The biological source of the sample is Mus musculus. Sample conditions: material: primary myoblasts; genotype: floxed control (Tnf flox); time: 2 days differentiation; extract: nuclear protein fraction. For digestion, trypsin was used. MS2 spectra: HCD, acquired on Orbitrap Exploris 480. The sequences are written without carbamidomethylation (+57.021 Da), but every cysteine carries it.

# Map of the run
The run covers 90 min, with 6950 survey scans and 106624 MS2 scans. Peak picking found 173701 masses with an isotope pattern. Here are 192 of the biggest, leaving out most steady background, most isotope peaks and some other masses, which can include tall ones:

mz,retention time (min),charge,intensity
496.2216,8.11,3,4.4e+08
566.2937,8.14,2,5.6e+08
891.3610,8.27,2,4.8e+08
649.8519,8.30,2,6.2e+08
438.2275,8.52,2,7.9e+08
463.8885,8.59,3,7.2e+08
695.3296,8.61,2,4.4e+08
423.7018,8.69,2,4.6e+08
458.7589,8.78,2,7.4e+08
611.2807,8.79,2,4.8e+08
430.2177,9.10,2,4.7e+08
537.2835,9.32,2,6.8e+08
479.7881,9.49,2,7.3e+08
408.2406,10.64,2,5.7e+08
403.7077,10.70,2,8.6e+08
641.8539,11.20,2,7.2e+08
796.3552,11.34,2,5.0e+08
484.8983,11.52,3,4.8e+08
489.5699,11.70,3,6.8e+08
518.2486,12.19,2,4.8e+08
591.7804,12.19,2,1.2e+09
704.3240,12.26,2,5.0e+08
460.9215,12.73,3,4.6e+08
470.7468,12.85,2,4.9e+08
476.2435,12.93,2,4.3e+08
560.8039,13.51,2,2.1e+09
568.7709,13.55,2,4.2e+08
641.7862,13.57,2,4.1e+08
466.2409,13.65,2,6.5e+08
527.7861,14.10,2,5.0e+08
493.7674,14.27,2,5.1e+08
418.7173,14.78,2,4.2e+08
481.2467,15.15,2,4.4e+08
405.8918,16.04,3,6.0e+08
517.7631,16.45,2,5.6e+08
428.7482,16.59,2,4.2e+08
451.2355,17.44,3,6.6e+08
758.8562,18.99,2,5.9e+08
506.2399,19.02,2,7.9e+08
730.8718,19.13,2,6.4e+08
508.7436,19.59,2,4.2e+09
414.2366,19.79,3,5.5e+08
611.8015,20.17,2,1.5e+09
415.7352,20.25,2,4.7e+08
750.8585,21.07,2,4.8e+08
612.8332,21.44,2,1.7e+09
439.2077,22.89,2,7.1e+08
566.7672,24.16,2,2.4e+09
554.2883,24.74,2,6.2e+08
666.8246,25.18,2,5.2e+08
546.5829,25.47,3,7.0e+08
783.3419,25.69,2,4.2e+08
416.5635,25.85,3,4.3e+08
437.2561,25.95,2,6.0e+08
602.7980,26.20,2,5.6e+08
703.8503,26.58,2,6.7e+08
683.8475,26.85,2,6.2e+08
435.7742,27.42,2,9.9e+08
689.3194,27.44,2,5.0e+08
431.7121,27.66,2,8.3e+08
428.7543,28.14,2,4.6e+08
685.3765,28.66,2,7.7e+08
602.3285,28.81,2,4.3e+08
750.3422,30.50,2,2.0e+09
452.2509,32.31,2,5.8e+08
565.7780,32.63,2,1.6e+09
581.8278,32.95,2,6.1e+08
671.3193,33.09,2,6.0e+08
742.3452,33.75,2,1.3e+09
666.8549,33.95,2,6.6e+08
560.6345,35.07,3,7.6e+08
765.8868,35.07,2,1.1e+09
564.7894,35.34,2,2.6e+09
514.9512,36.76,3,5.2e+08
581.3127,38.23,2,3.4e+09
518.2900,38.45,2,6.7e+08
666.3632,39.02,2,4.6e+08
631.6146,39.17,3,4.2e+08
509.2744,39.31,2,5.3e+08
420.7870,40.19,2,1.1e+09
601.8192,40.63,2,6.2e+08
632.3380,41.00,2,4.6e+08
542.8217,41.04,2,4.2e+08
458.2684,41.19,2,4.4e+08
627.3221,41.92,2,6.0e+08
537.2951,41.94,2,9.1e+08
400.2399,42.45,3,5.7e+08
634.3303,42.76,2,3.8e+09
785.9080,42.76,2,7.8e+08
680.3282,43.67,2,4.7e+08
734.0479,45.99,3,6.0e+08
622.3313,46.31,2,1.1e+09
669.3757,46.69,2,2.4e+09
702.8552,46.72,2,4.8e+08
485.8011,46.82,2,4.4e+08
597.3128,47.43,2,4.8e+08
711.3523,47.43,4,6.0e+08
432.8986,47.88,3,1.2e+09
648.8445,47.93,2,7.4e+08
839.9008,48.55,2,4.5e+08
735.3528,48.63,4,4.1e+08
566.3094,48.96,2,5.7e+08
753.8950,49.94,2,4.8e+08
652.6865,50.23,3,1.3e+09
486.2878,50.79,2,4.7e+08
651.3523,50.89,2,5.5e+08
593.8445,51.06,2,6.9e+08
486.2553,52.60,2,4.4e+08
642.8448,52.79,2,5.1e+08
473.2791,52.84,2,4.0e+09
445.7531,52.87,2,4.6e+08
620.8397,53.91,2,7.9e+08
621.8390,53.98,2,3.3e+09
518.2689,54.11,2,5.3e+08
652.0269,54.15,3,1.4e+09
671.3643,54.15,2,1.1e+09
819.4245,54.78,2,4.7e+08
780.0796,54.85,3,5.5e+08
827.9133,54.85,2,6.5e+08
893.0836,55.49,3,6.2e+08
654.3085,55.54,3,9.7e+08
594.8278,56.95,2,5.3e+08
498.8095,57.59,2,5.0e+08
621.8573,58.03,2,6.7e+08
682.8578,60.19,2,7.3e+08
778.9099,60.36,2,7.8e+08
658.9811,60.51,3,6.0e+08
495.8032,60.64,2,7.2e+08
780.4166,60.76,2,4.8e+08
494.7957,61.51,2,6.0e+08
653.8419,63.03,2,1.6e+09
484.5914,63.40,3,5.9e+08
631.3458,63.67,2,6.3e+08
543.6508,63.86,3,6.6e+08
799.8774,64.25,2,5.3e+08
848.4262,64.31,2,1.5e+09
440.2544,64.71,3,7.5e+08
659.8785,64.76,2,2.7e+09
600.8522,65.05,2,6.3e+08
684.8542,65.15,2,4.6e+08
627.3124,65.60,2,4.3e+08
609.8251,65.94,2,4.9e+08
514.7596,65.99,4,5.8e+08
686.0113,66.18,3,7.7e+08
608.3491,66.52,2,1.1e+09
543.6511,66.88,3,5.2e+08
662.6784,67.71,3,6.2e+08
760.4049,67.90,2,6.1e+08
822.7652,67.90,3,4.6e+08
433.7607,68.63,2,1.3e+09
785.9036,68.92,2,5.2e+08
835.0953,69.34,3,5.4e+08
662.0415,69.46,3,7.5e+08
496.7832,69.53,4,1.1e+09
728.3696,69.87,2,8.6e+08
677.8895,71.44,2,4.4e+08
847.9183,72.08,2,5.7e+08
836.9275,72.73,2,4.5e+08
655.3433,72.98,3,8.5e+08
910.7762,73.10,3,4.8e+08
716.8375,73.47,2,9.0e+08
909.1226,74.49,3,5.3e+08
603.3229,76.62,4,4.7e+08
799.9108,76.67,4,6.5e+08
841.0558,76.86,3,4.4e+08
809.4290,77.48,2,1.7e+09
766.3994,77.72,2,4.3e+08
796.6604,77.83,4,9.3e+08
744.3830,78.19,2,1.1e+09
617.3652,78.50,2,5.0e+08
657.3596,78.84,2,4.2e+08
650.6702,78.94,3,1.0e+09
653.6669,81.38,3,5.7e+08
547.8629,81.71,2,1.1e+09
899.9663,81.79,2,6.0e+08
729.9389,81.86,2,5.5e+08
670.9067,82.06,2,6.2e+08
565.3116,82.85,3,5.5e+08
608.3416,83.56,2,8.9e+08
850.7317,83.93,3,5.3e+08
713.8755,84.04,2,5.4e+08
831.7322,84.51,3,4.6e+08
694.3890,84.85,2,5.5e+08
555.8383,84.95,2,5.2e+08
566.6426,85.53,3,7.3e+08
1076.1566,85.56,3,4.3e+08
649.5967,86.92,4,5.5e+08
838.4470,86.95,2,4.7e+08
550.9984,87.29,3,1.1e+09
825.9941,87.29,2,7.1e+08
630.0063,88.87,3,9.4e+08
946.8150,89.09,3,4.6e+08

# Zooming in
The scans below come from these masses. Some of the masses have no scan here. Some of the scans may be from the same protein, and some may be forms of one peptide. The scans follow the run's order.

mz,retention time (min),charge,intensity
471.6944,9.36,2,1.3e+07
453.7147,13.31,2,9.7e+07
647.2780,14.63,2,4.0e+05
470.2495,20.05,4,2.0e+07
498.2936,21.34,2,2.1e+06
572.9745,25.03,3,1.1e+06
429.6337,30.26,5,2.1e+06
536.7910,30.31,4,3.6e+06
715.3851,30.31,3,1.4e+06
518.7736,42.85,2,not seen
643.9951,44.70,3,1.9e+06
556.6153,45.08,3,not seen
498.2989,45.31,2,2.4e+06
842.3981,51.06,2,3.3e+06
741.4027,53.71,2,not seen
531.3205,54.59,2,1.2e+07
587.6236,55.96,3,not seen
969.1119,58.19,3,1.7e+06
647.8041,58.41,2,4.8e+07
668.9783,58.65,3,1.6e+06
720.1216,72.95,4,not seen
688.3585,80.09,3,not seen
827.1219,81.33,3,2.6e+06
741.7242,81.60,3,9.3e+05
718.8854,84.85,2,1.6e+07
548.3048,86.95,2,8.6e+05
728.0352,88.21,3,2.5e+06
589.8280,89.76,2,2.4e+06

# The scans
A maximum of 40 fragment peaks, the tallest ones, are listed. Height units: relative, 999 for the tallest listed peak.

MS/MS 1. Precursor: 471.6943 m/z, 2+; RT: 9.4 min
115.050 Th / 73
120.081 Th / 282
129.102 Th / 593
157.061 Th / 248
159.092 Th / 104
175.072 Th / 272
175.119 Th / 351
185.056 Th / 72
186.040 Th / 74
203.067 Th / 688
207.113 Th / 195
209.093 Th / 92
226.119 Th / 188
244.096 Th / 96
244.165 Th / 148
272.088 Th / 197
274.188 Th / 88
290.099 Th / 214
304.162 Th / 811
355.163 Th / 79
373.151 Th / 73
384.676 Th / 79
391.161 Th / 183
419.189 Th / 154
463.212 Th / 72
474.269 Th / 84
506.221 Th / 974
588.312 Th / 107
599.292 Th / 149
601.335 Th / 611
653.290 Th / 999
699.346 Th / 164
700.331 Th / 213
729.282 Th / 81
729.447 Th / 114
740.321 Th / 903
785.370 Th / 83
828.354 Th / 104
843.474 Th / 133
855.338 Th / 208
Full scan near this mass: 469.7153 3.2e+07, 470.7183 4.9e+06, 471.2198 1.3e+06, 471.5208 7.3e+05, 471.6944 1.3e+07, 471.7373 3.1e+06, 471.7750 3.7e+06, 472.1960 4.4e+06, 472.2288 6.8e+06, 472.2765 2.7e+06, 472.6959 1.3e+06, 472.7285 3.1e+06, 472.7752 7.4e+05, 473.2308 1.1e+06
Hits:
1. SN[Deamidated]SFSDER [very likely, 95%]
From: AHNAK nucleoprotein (Ahnak, E9Q616)
Fragment annotation: y5 653.290, y4 506.221, y6 740.321, y2 304.162, b2 203.067, y1 175.119, Imm-F 120.081, a2 175.072, b3 290.099, b3-H2O 272.088, y3 419.189, b2-NH3 186.040, b2-H2O 185.056

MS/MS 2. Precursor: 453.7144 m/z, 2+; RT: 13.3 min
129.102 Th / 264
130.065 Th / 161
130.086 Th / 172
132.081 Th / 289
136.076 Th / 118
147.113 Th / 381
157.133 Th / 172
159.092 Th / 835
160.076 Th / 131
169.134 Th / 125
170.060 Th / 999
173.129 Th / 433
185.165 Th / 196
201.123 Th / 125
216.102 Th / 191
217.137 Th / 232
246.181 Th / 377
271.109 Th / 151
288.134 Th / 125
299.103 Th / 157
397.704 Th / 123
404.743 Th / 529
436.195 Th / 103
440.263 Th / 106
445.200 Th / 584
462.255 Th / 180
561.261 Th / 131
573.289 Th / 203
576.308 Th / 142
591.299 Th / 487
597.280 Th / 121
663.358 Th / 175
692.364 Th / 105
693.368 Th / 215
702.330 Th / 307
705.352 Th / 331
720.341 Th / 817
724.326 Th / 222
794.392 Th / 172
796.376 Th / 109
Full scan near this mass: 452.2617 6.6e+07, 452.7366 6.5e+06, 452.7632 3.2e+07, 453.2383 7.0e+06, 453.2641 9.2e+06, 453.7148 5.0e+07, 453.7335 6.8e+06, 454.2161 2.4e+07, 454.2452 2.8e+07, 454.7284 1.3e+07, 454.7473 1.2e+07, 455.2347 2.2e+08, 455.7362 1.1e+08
Hits:
1. WEESEVK [near certain, 99%]
From: AHNAK nucleoprotein (Ahnak, E9Q616)
Fragment annotation: Imm-W 159.092, y6 720.341, p-NH3 2+ 445.200, y5 591.299, y1 147.113, y2 246.181, y6-H2O 702.330, y1-H2O 129.102, y5-H2O 573.289, y4 462.255, y1-NH3 130.086, a2 288.134

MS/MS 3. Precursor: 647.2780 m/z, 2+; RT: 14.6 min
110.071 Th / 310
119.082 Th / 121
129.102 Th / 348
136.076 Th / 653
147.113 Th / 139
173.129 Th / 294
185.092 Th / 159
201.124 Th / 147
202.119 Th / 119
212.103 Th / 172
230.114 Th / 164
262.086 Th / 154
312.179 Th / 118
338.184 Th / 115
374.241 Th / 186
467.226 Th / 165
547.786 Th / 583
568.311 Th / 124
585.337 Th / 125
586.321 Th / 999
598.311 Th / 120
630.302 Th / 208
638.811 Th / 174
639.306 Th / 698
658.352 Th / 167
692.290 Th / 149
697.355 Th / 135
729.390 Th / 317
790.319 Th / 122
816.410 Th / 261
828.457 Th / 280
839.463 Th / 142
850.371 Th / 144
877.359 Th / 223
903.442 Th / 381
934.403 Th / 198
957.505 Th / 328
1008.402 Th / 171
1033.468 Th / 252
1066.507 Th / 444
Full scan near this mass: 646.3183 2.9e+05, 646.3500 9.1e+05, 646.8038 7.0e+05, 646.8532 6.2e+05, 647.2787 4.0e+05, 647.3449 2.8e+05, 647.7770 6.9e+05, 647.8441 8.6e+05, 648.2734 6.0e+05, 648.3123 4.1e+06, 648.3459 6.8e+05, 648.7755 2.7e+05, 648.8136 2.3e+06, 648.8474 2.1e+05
Hits:
1. SIEYCDVDHR [toss-up, 60%]
From: RNA binding motif protein 6 (Rbm6, S4R1W5), if the peptide is right
Fragment annotation: Imm-Y 136.076, Imm-H 110.071, a2 173.129, b2 201.124, y2 312.179

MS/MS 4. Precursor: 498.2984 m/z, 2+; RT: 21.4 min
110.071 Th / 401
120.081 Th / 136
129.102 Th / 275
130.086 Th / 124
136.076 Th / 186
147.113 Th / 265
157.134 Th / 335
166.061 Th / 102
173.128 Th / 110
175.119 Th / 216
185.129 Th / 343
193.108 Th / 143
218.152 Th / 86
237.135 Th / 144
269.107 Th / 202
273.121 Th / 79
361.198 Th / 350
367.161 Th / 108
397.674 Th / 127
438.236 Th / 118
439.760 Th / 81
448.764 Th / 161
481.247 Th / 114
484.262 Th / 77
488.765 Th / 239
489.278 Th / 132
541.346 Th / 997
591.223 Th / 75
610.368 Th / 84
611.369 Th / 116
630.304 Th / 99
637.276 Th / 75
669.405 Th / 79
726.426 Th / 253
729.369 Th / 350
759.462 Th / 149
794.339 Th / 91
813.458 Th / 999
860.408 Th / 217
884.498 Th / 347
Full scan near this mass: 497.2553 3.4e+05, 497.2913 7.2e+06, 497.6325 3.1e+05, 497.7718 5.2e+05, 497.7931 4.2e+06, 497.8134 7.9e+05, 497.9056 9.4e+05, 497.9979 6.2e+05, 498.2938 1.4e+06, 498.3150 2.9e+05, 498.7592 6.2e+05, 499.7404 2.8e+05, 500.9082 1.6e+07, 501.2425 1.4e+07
Hits:
1. VHTDLVIAK [near certain, 98%]
From: AT-rich interactive domain-containing protein 4B (Arid4b, A2CG63)
Fragment annotation: Imm-H 110.071, y1-H2O 129.102, y1 147.113, y8 2+ 448.764, y7 759.462, b2 237.135, y1-NH3 130.086, y2 218.152, y8-H2O 2+ 439.760
Probable co-eluting peptide: HMVGPDWR, charge 2, m/z 499.24; its peaks: y1 175.119, b2 269.107, y2 361.198, y5 630.304, b6 637.276, y6 729.369, y7 860.408

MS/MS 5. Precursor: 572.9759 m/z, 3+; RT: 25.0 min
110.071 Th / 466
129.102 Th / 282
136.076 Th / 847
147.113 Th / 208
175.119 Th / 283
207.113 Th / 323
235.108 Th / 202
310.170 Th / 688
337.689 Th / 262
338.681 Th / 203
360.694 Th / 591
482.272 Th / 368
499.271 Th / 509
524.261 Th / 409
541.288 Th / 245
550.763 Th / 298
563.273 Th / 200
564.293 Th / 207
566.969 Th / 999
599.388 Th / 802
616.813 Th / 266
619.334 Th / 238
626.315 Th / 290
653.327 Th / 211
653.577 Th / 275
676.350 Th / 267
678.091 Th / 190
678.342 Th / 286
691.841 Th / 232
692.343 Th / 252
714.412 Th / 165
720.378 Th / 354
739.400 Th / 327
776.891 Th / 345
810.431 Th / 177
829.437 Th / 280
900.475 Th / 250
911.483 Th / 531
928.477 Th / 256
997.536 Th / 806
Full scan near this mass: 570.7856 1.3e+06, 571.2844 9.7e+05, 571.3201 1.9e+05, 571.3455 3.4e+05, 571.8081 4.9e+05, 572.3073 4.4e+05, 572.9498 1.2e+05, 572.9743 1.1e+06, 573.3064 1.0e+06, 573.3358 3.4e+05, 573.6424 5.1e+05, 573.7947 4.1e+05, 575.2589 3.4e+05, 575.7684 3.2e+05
Hits:
1. RVPEHTPADDPTLLR [near certain, 99%]
From: Translation initiation factor eIF2B subunit delta (Eif2b4, Q61749)
Fragment annotation: p-H2O 3+ 566.969, y9 997.536, y5 599.388, b5 2+ 310.170, b6 2+ 360.694, y9 2+ 499.271, Imm-H 110.071, b4 482.272, b6 720.378, b10-H2O 2+ 550.763, y1 175.119, y7 829.437, y8 900.475, y10-NH3 2+ 541.288, b5 619.334, y6 714.412
Probable co-eluting peptide: YATALYSAASK, charge 2, m/z 573.30; its peaks: y1 147.113, b2 235.108, y6 626.315, y7 739.400, y8 810.431, y9 911.483

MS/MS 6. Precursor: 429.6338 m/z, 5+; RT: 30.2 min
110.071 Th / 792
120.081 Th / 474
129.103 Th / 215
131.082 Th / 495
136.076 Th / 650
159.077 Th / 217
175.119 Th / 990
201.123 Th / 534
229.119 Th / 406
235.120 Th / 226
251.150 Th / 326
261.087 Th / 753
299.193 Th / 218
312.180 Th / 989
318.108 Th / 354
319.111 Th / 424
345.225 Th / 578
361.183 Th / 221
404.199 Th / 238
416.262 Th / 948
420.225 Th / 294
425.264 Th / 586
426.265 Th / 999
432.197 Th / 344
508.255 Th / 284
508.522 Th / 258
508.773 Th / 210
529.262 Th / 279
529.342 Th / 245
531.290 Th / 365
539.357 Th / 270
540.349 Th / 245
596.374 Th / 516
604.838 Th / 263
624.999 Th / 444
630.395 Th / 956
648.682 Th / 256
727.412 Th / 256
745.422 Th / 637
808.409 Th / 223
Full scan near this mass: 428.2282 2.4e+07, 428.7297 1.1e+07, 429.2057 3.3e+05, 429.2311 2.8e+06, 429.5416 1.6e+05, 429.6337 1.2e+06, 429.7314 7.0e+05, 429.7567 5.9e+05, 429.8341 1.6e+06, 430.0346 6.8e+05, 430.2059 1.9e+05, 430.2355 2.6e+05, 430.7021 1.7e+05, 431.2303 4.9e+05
Hits:
1. LSALRPVVNHPHYEDAGLR [very likely, 90%]
From: Protein C-mannosyl-transferase DPY19L1 (Dpy19l1, A6X919)
Fragment annotation: y1 175.119, y4 416.262, Imm-H 110.071, Imm-Y 136.076, y3 345.225, b2 201.123, y16 3+ 624.999, y5 531.290, y9 2+ 529.262, y17 3+ 648.682

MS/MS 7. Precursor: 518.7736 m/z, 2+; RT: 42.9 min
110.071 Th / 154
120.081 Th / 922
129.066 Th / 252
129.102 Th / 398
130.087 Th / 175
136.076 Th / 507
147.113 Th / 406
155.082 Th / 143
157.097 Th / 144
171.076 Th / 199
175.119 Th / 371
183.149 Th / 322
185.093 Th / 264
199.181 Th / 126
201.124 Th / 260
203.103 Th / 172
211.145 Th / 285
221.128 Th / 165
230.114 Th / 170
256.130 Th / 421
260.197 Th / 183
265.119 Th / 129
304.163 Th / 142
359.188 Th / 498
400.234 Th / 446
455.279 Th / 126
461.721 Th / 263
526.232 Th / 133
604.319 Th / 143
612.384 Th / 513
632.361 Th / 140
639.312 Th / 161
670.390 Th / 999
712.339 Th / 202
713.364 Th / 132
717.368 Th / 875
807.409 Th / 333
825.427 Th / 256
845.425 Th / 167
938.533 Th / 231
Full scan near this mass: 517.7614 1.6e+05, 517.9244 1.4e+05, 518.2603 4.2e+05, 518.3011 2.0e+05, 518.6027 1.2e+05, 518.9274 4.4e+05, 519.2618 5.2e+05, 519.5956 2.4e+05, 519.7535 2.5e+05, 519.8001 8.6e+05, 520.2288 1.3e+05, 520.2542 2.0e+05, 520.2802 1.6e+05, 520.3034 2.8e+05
Hits: no peptide assigned

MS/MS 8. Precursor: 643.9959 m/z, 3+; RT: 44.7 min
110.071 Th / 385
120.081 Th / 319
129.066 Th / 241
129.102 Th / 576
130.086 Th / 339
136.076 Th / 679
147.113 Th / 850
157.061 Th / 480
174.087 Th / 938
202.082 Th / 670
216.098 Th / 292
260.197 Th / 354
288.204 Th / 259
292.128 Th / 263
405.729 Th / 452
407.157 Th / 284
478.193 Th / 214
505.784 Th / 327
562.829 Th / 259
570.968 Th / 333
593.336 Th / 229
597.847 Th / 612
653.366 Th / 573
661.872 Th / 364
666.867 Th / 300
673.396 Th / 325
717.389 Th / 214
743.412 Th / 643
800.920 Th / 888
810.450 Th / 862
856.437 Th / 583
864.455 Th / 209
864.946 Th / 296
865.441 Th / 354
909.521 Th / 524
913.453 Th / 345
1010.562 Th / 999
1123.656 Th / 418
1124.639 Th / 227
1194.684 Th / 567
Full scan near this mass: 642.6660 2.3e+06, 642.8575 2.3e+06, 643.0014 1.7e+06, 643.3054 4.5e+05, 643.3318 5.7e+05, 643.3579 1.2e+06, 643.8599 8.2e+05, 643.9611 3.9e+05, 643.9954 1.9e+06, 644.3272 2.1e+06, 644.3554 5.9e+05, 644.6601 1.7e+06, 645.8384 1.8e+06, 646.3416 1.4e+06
Hits:
1. NSQDYQALTVHDNLAIK [near certain, 99%]
From: Non-SMC condensin I complex, subunit G (Ncapg, E9PWG6)
Fragment annotation: y9 1010.562, a2 174.087, y14 2+ 800.920, y7 810.450, y1 147.113, Imm-Y 136.076, b2 202.082, y13 2+ 743.412, y11 2+ 597.847, y15-NH3 2+ 856.437, y1-H2O 129.102, y12-NH3 2+ 653.366, y11 1194.684, y8 909.521, y7 2+ 405.729, y10 1123.656, Imm-H 110.071, y12 2+ 661.872, y2 260.197, y15 2+ isotope 865.441, y1-NH3 130.086, y9 2+ 505.784, y6 673.396, y15 2+ 864.946, internal-SQ 216.098, internal-QDY 407.157, internal-YQ 292.128, internal-DYQA 478.193

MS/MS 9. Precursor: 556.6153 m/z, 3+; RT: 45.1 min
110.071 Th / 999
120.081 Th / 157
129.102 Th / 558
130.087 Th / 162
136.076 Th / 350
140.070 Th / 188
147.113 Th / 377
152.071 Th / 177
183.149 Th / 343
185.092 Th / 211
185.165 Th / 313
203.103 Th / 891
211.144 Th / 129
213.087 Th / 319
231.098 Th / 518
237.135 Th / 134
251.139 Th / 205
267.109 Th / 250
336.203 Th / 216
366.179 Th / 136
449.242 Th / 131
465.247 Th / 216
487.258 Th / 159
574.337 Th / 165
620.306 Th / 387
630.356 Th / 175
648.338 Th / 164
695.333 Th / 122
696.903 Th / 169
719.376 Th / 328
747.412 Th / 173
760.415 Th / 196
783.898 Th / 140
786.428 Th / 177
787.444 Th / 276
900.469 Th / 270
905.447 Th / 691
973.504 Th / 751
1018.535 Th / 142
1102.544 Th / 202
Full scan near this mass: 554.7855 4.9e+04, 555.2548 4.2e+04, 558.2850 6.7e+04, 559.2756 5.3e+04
Hits:
1. TEVVHEPEVEQMLK [near certain, 99%]
From: Stonin-1 (Ston1, Q8CDJ8)
Fragment annotation: Imm-H 110.071, a2 203.103, y8 973.504, y1-H2O 129.102, b2 231.098, y10 2+ 620.306, y1 147.113, y12 2+ 719.376, b2-H2O 213.087, internal-HE 267.109, internal-EVVH 465.247, internal-VVH 336.203, y9 1102.544, y6 747.412, y5 648.338, y1-NH3 130.087, y8 2+ 487.258, y13 2+ 783.898, internal-VHE 366.179, internal-VH 237.135, b6 695.333

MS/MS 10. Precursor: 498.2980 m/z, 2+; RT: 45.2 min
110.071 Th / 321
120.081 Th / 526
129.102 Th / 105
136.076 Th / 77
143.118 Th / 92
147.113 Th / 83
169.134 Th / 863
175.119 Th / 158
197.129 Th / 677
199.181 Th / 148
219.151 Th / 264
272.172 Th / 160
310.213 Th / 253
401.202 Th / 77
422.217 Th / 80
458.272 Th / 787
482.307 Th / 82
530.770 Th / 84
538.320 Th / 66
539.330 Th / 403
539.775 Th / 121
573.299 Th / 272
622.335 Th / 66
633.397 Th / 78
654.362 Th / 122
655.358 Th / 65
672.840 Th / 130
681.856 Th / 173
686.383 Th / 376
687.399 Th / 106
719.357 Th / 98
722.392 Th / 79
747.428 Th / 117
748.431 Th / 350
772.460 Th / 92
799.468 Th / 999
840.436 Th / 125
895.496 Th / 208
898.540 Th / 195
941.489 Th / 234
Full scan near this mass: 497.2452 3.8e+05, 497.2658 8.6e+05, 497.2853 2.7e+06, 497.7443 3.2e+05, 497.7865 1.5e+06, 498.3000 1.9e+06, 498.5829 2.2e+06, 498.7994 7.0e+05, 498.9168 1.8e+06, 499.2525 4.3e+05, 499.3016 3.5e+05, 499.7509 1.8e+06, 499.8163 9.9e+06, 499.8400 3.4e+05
Hits:
1. PVLIDPVSR [near certain, 99%]
From: RNA-binding protein 12B-B (Rbm12b2, Q66JV4) (or a close relative)
Fragment annotation: y7 799.468, a2 169.134, y4 458.272, b2 197.129, y6 686.383, y5 573.299, b3 310.213, y8 898.540, y1 175.119, b5 538.320

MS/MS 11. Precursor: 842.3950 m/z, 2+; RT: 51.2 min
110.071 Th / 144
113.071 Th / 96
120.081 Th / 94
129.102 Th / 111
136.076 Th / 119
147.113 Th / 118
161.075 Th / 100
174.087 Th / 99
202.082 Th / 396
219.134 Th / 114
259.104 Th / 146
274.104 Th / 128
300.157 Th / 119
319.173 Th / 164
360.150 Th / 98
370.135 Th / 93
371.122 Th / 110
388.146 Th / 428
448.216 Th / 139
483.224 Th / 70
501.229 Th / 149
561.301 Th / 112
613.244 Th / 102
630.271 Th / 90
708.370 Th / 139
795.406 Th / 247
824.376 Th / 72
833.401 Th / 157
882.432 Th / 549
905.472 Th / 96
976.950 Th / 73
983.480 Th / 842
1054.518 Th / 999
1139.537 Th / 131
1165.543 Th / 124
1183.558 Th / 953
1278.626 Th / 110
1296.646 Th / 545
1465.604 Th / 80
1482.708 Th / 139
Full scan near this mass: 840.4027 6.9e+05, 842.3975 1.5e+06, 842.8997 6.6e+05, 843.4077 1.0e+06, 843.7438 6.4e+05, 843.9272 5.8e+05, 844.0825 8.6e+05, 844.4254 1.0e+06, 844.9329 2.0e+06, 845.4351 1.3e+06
Hits:
1. NSGELEATSSFLESGR [near certain, 99%]
From: Telomeric repeat-binding factor 2-interacting protein 1 (Terf2ip, Q91VL8)
Fragment annotation: y10 1054.518, y11 1183.558, y9 983.480, y8 882.432, y12 1296.646, b4 388.146, b2 202.082, y7 795.406, y3 319.173, b5 501.229, b3 259.104, y14 1482.708, y6 708.370, y4 448.216, internal-SGE 274.104, y11-H2O 1165.543, internal-GEL 300.157, y5 561.301, b4-NH3 371.122, y12-H2O 1278.626, b6-NH3 613.244, a2 174.087, a4 360.150, Imm-F 120.081, b4-H2O 370.135, b6 630.271, b5-H2O 483.224

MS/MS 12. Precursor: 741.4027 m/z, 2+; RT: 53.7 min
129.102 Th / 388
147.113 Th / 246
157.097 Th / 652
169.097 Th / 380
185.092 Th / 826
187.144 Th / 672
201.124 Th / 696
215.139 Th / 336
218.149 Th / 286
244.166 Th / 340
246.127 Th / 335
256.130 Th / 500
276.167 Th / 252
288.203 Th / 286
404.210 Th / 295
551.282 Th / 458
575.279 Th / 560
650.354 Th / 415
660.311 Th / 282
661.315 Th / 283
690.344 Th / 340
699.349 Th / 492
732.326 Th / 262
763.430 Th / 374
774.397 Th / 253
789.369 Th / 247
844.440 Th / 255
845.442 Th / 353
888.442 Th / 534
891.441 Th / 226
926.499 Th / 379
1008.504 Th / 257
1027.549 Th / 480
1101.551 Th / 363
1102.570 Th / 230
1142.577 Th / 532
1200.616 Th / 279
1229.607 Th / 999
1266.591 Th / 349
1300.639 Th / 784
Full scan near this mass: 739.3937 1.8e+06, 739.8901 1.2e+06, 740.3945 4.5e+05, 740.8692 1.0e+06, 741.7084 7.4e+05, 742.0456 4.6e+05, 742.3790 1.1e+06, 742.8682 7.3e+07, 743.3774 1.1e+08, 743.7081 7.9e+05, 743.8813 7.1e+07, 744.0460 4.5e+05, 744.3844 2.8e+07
Hits:
1. APIVNVVVDPSDTR [near certain, 99%]
From: Non-SMC condensin I complex, subunit G (Ncapg, E9PWG6)
Fragment annotation: y5 575.279, y8 888.442, y10 2+ 551.282, b2 169.097, y10 1101.551, y11 1200.616, y2 276.167, y7 789.369

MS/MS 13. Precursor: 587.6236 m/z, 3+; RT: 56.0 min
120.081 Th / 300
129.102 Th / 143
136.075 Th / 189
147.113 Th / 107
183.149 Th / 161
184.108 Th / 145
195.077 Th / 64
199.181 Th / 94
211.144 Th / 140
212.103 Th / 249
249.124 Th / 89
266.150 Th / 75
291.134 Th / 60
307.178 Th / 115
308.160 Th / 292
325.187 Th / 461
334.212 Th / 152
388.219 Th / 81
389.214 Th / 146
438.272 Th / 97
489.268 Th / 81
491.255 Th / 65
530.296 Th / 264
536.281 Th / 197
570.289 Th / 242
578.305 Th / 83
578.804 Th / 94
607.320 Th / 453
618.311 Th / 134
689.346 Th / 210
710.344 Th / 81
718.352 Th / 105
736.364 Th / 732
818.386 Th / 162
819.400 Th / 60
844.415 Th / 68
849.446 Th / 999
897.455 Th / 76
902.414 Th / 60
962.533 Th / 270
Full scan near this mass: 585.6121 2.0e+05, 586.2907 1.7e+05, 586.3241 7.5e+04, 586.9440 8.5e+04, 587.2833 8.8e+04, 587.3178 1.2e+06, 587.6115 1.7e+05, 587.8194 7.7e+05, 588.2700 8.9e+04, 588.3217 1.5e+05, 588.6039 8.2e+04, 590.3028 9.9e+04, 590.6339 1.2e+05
Hits:
1. ASLGSLEGEVEAEASSPK [very likely, 90%]
From: AHNAK nucleoprotein (Ahnak, E9Q616)
Fragment annotation: y7 689.346, y8 818.386, y1-H2O 129.102, y6 618.311, y1 147.113, y5 489.268, b9 844.415

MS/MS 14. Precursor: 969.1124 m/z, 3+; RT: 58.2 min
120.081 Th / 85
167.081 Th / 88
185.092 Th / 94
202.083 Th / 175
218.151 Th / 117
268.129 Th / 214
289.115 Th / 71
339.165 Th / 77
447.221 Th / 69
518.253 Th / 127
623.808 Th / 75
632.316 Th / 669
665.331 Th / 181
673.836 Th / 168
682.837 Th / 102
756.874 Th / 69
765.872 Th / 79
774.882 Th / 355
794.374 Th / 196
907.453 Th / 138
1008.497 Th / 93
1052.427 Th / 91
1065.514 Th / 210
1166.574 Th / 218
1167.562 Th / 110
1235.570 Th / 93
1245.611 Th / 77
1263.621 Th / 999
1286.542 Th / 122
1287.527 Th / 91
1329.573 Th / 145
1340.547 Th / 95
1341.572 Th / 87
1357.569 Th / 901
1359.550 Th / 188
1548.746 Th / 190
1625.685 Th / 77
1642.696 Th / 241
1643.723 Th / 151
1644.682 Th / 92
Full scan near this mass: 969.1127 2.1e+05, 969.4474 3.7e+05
Hits:
1. SNSFSDEREFSAPSTPTGTLEFAGGDAK [near certain, 99%]
From: AHNAK nucleoprotein (Ahnak, E9Q616)
Fragment annotation: y13 1263.621, b12 1357.569, y13 2+ 632.316, y16 2+ 774.882, b15 1642.696, y12 1166.574, y11 1065.514, y8 794.374, y16 1548.746, y7 665.331, b2 202.083, y14-H2O 2+ 673.836, a12 1329.573, y9 907.453, y6 518.253, b11 1286.542, y2 218.151, y14 2+ 682.837, b12-NH3 1340.547, internal-PS 185.092, y24 2+ 1235.570, y10 1008.497, b9 1052.427, internal-PS-H2O 167.081, Imm-F 120.081, y16-H2O 2+ 765.872, y13-H2O 1245.611, b15-NH3 1625.685, y13-NH3 2+ 623.808, b3 289.115, y5 447.221

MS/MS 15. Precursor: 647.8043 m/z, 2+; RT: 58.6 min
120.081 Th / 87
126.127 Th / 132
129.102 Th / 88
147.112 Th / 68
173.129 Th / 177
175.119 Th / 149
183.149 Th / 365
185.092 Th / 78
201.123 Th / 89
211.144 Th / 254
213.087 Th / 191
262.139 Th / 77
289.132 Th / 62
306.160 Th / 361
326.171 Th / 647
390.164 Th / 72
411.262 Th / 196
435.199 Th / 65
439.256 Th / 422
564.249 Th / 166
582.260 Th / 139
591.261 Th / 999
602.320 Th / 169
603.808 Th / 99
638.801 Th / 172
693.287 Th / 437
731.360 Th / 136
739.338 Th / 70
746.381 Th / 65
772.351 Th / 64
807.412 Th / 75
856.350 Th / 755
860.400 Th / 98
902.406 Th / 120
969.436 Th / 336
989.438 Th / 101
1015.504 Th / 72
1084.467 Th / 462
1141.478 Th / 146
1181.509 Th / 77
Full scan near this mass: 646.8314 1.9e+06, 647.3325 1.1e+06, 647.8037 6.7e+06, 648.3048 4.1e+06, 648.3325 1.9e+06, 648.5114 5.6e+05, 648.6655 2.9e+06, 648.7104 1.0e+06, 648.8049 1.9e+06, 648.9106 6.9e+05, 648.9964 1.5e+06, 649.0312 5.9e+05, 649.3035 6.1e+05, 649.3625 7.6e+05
Hits:
1. [Delta:H(2)C(2)]-VAELYEEEMR [very likely, 90%]
From: Desmin (Des, P31001)
Fragment annotation: y6 856.350, b3 326.171, y5 693.287, b4 439.256, y2 306.160, y7 969.436, a4 411.262, p-H2O 2+ 638.801, b5 602.320, y4 564.249, y1 175.119, b6 731.360, b8 989.438, b7 860.400, y3 435.199, y2-NH3 289.132

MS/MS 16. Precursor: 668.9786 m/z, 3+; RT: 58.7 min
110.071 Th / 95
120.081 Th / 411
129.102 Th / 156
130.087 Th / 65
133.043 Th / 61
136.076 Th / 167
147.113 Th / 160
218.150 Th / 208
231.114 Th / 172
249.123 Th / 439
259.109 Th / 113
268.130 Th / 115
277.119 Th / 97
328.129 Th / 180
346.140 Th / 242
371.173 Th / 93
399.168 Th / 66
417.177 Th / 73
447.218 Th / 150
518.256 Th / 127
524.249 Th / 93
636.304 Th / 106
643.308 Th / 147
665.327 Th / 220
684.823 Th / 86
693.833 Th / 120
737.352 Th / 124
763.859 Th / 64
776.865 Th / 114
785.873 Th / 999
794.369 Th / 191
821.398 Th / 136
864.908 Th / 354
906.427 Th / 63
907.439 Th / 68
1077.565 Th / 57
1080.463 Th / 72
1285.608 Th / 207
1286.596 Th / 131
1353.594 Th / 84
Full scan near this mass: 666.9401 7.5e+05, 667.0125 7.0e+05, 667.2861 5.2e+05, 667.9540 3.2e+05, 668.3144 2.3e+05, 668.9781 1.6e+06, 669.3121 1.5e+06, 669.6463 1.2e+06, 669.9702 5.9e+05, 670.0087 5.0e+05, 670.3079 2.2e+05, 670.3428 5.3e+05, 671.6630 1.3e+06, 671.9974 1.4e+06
Hits: no reliable match

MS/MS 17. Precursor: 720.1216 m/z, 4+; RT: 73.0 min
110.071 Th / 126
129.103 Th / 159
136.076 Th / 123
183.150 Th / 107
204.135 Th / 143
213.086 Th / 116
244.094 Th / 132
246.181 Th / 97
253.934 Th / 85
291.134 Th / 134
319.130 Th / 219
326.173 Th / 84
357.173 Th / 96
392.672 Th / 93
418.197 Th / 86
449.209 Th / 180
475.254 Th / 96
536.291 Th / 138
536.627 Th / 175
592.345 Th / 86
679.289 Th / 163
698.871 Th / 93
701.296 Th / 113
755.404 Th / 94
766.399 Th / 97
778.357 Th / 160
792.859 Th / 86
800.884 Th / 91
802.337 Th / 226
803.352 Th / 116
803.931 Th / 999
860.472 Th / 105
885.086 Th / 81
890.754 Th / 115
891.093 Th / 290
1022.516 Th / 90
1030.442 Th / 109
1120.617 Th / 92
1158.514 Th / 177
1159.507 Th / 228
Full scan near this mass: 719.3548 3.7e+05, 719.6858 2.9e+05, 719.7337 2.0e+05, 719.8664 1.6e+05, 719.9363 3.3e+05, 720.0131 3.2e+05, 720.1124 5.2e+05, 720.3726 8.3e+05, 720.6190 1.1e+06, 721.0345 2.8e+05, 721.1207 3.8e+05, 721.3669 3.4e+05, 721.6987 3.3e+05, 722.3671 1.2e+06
Hits:
1. HFAESETLDQLPLTNPEHFGTPVIGK [very likely, 90%]
From: AT-rich interactive domain-containing protein 4B (Arid4b, A2CG63)
Fragment annotation: y15 2+ 803.931, b10 isotope 1159.507, b7 802.337, b8-H2O 2+ 449.209, b10 1158.514, y15 3+ isotope 536.627, y1-H2O 129.103, y2 204.135, y15 3+ 536.291, internal-DQ 244.094, Imm-H 110.071, b6 701.296, b9 1030.442, y16 2+ 860.472, y14 2+ 755.404, b7-H2O 2+ 392.672, y13 2+ 698.871

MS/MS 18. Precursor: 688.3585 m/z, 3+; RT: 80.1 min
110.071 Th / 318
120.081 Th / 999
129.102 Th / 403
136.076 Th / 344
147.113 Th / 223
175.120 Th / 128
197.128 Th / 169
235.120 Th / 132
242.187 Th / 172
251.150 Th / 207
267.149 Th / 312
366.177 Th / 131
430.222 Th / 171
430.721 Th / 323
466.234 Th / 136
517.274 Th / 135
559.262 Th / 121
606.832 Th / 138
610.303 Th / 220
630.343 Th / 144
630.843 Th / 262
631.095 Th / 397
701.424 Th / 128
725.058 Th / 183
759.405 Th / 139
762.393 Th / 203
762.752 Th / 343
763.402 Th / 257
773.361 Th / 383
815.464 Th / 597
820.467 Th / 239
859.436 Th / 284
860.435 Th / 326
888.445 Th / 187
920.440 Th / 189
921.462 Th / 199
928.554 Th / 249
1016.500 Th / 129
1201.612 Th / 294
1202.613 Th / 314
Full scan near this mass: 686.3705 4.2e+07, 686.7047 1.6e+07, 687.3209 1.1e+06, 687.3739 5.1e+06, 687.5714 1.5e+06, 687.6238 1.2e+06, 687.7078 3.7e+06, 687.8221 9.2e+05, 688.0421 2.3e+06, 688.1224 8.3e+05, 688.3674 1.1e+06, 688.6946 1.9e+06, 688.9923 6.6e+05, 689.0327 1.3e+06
Hits:
1. LHDLMYFNTLNNIDVIK [near certain, 99%]
From: Cytosolic phospholipase A2 (Pla2g4a, P47713)
Fragment annotation: Imm-F 120.081, y7 815.464, y1-H2O 129.102, b6 773.361, Imm-Y 136.076, Imm-H 110.071, y8 928.554, y1 147.113, b5 610.303, b2 251.150, b7 920.440, y2-H2O 242.187, b3 366.177, y6 701.424, b9-H2O 2+ 559.262

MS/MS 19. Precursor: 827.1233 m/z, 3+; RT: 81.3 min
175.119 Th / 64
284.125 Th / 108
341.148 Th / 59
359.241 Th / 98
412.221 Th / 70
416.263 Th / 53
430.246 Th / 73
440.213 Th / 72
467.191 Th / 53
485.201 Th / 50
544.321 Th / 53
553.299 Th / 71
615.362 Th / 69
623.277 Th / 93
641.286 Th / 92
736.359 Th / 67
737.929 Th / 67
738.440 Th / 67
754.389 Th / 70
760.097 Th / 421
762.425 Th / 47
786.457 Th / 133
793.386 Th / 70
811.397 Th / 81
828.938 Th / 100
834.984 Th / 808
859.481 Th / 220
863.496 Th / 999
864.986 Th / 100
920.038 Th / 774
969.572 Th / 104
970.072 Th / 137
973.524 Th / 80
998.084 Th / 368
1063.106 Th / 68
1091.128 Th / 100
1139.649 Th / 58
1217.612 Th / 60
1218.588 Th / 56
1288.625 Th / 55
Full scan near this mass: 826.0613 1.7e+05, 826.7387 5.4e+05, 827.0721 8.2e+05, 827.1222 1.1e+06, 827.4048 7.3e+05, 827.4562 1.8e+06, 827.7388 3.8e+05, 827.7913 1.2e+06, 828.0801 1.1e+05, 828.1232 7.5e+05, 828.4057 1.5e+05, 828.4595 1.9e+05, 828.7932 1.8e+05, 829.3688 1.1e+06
Hits:
1. GGSPGEGVLGPPPPPRPVPFLDALR [very likely, 90%]
From: Integrator complex subunit 5 (Ints5, Q8CHT3)
Fragment annotation: y16 2+ 863.496, y15 2+ 834.984, y17 2+ 920.038, y22 3+ 760.097, y19 2+ 998.084, y18 2+ isotope 970.072, y14 2+ 786.457, internal-PGE 284.125, y18 2+ 969.572, y3 359.241, b8-H2O 623.277, b8 641.286, b10 811.397, internal-PGEGV 440.213, internal-PGEGVL 553.299, b10-H2O 793.386, b9-H2O 736.359, y13 2+ 737.929, y1 175.119, internal-PGEG 341.148, y22 2+ 1139.649, b6-H2O 467.191, b6 485.201

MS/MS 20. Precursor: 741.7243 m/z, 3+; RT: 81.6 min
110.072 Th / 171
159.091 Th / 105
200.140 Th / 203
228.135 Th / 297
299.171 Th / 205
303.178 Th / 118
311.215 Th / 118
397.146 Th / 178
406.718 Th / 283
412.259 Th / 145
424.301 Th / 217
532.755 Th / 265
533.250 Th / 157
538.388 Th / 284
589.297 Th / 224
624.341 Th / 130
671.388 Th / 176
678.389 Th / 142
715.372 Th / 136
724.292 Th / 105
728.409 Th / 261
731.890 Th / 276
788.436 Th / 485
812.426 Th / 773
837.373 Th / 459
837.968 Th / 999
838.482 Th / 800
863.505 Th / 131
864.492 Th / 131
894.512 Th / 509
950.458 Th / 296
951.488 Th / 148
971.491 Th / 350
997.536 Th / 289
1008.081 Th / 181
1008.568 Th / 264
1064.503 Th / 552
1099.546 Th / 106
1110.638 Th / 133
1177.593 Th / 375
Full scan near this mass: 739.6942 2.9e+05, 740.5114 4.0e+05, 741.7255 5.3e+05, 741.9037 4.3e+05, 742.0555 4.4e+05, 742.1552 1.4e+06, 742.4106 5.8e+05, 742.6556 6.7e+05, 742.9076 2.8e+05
Hits:
1. NLALLVGWEQQGGEGPSALGAR [very likely, 90%]
From: Integrator complex subunit 5 (Ints5, Q8CHT3)
Fragment annotation: y11 971.491, b2 228.135, y8 728.409, b3 299.171, a2 200.140, y7 671.388, b4 412.259, y3 303.178, y12 1099.546, Imm-W 159.091
Probable co-eluting peptide: DSGHPETLINLIVLSQHLGKPPEVTNR, charge 4, m/z 741.91; its peaks: b4 397.146, y6 715.372, b7 724.292, y7 812.426, b8 837.373, b9 950.458, b10 1064.503, b11 1177.593

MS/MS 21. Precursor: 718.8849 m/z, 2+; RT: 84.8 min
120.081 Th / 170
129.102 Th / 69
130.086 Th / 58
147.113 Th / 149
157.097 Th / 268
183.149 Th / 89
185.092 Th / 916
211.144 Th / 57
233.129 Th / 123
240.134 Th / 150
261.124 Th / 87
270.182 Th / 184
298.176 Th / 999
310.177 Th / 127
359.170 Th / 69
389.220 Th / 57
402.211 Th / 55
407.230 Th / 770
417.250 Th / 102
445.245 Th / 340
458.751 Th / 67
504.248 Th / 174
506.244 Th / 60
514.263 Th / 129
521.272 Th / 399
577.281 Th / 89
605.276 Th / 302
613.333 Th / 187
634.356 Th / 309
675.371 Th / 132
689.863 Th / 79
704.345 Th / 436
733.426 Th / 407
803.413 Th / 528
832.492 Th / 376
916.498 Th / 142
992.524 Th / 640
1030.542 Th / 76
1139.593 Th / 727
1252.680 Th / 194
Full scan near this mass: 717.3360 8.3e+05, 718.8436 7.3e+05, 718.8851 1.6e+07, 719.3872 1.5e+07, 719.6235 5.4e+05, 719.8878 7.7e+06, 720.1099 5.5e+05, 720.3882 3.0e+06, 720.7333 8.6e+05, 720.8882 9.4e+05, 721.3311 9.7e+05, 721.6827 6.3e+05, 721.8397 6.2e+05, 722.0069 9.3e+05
Hits: no confident match

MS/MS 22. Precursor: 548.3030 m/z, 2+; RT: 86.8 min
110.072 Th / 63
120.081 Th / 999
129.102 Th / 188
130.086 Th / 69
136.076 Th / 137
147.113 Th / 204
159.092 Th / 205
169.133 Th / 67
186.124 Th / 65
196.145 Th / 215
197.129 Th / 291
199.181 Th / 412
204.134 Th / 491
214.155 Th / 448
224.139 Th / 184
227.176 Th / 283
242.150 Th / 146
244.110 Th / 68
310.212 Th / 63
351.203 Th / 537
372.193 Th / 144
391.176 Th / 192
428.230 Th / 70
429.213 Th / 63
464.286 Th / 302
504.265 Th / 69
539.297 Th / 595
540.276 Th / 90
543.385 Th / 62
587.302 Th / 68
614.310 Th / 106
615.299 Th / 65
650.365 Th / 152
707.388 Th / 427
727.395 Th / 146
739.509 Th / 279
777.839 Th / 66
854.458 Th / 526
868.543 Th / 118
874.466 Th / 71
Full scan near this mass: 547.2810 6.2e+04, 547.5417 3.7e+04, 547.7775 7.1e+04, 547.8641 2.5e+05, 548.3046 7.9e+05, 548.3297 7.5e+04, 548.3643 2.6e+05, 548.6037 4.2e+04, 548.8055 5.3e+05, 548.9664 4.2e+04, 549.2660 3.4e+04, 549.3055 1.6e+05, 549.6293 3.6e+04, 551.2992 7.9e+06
Hits:
1. QLFGWLFGK [near certain, 99%]
From: Protein C-mannosyl-transferase DPY19L1 (Dpy19l1, A6X919)
Fragment annotation: Imm-F 120.081, p-H2O 2+ 539.297, y3 351.203, y7 854.458, y2 204.134, a2 214.155, y6 707.388, y4 464.286, Imm-W 159.092, y1 147.113, internal-FGW 391.176, y1-H2O 129.102, b2-H2O 224.139, y5 650.365, b2 242.150, b6-H2O 727.395, b3-NH3 372.193, b5-H2O 614.310, b7-H2O 874.466, b4-H2O 428.230, y1-NH3 130.086, internal-LFGW 504.265, internal-GW 244.110, y2-H2O 186.124, b4-NH3 429.213

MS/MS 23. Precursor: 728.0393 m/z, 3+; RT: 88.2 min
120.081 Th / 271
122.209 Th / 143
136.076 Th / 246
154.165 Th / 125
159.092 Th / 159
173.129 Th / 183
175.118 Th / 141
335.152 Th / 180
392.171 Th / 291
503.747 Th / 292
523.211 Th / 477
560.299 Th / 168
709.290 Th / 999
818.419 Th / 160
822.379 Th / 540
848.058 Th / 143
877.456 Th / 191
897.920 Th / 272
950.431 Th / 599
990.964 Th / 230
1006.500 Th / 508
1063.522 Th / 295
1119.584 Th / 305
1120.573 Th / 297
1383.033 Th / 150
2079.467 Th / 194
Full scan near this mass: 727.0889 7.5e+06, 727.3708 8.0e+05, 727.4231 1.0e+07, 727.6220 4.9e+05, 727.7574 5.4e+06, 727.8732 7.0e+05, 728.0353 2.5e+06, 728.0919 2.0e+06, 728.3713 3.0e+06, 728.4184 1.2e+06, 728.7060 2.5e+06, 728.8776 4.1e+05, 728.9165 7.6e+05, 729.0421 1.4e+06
Hits:
1. VPHATGSLNELLQLWMGCR [near certain, 99%]
From: Integrator complex subunit 5 (Ints5, Q8CHT3)
Fragment annotation: y5 709.290, y7 950.431, y6 822.379, b10 1006.500, y4 523.211, b11 1119.584, y8 1063.522, b10 2+ 503.747, y3 392.171, b9 877.456, y2 335.152, b11 2+ 560.299, Imm-W 159.092, y1 175.118

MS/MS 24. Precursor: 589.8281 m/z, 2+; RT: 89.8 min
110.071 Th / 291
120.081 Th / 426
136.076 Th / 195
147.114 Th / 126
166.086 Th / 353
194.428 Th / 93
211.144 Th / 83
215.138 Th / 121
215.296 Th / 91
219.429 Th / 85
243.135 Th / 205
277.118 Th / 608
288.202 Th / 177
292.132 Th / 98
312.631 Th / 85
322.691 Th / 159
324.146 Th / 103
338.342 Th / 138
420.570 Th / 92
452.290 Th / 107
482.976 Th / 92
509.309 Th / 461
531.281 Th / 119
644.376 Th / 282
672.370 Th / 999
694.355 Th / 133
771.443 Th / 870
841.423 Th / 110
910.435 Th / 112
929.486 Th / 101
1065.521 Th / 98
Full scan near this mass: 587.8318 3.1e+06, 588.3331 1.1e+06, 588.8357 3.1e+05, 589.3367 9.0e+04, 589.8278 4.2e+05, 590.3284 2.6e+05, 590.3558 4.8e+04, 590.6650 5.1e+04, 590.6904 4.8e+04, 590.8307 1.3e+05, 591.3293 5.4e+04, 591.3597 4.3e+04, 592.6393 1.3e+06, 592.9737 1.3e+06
Hits: no peptide assigned

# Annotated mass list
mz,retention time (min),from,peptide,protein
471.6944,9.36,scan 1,SN[Deamidated]SFSDER,Ahnak
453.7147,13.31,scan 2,WEESEVK,Ahnak
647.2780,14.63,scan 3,SIEYCDVDHR (uncertain),"Rbm6, if the peptide is right"
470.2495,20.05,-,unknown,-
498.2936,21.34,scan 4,VHTDLVIAK,Arid4b
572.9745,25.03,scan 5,RVPEHTPADDPTLLR,Eif2b4
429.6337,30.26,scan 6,LSALRPVVNHPHYEDAGLR,Dpy19l1
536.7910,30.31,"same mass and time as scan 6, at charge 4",LSALRPVVNHPHYEDAGLR,Dpy19l1
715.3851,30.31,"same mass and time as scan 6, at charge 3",LSALRPVVNHPHYEDAGLR,Dpy19l1
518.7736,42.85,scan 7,unknown,-
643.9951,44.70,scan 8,NSQDYQALTVHDNLAIK,Ncapg
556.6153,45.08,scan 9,TEVVHEPEVEQMLK,Ston1
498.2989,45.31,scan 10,PVLIDPVSR,Rbm12b2 (or a close relative)
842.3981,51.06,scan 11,NSGELEATSSFLESGR,Terf2ip
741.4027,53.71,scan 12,APIVNVVVDPSDTR,Ncapg
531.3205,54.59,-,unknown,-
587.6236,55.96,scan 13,ASLGSLEGEVEAEASSPK,Ahnak
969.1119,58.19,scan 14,SNSFSDEREFSAPSTPTGTLEFAGGDAK,Ahnak
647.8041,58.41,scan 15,[Delta:H(2)C(2)]-VAELYEEEMR,Des
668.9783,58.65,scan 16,unknown,-
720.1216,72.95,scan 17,HFAESETLDQLPLTNPEHFGTPVIGK,Arid4b
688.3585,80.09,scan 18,LHDLMYFNTLNNIDVIK,Pla2g4a
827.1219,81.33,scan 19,GGSPGEGVLGPPPPPRPVPFLDALR,Ints5
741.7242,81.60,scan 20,NLALLVGWEQQGGEGPSALGAR,Ints5
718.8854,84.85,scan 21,unknown,-
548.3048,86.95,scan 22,QLFGWLFGK,Dpy19l1
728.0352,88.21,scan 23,VPHATGSLNELLQLWMGCR,Ints5
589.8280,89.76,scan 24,unknown,-

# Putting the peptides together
- Scans 1, 2, 13 and 14: 4 peptides of AHNAK nucleoprotein (Ahnak, E9Q616). These scans cover residues 5473-5479, 5521-5538 and 5553-5580 of its 5656 residues.
- Scans 4 and 17: 2 peptides of AT-rich interactive domain-containing protein 4B (Arid4b, A2CG63). These scans cover residues 113-138 and 765-773 of its 1314 residues.
- Scans 6 and 22: 2 peptides of Protein C-mannosyl-transferase DPY19L1 (Dpy19l1, A6X919). These scans cover residues 561-569 and 635-653 of its 746 residues.
- Scans 8 and 12: 2 peptides of Non-SMC condensin I complex, subunit G (Ncapg, E9PWG6). These scans cover residues 471-484 and 815-831 of its 1004 residues.
- Scans 19, 20 and 23: 3 peptides of Integrator complex subunit 5 (Ints5, Q8CHT3). These scans cover residues 166-184, 453-477 and 576-597 of its 1018 residues.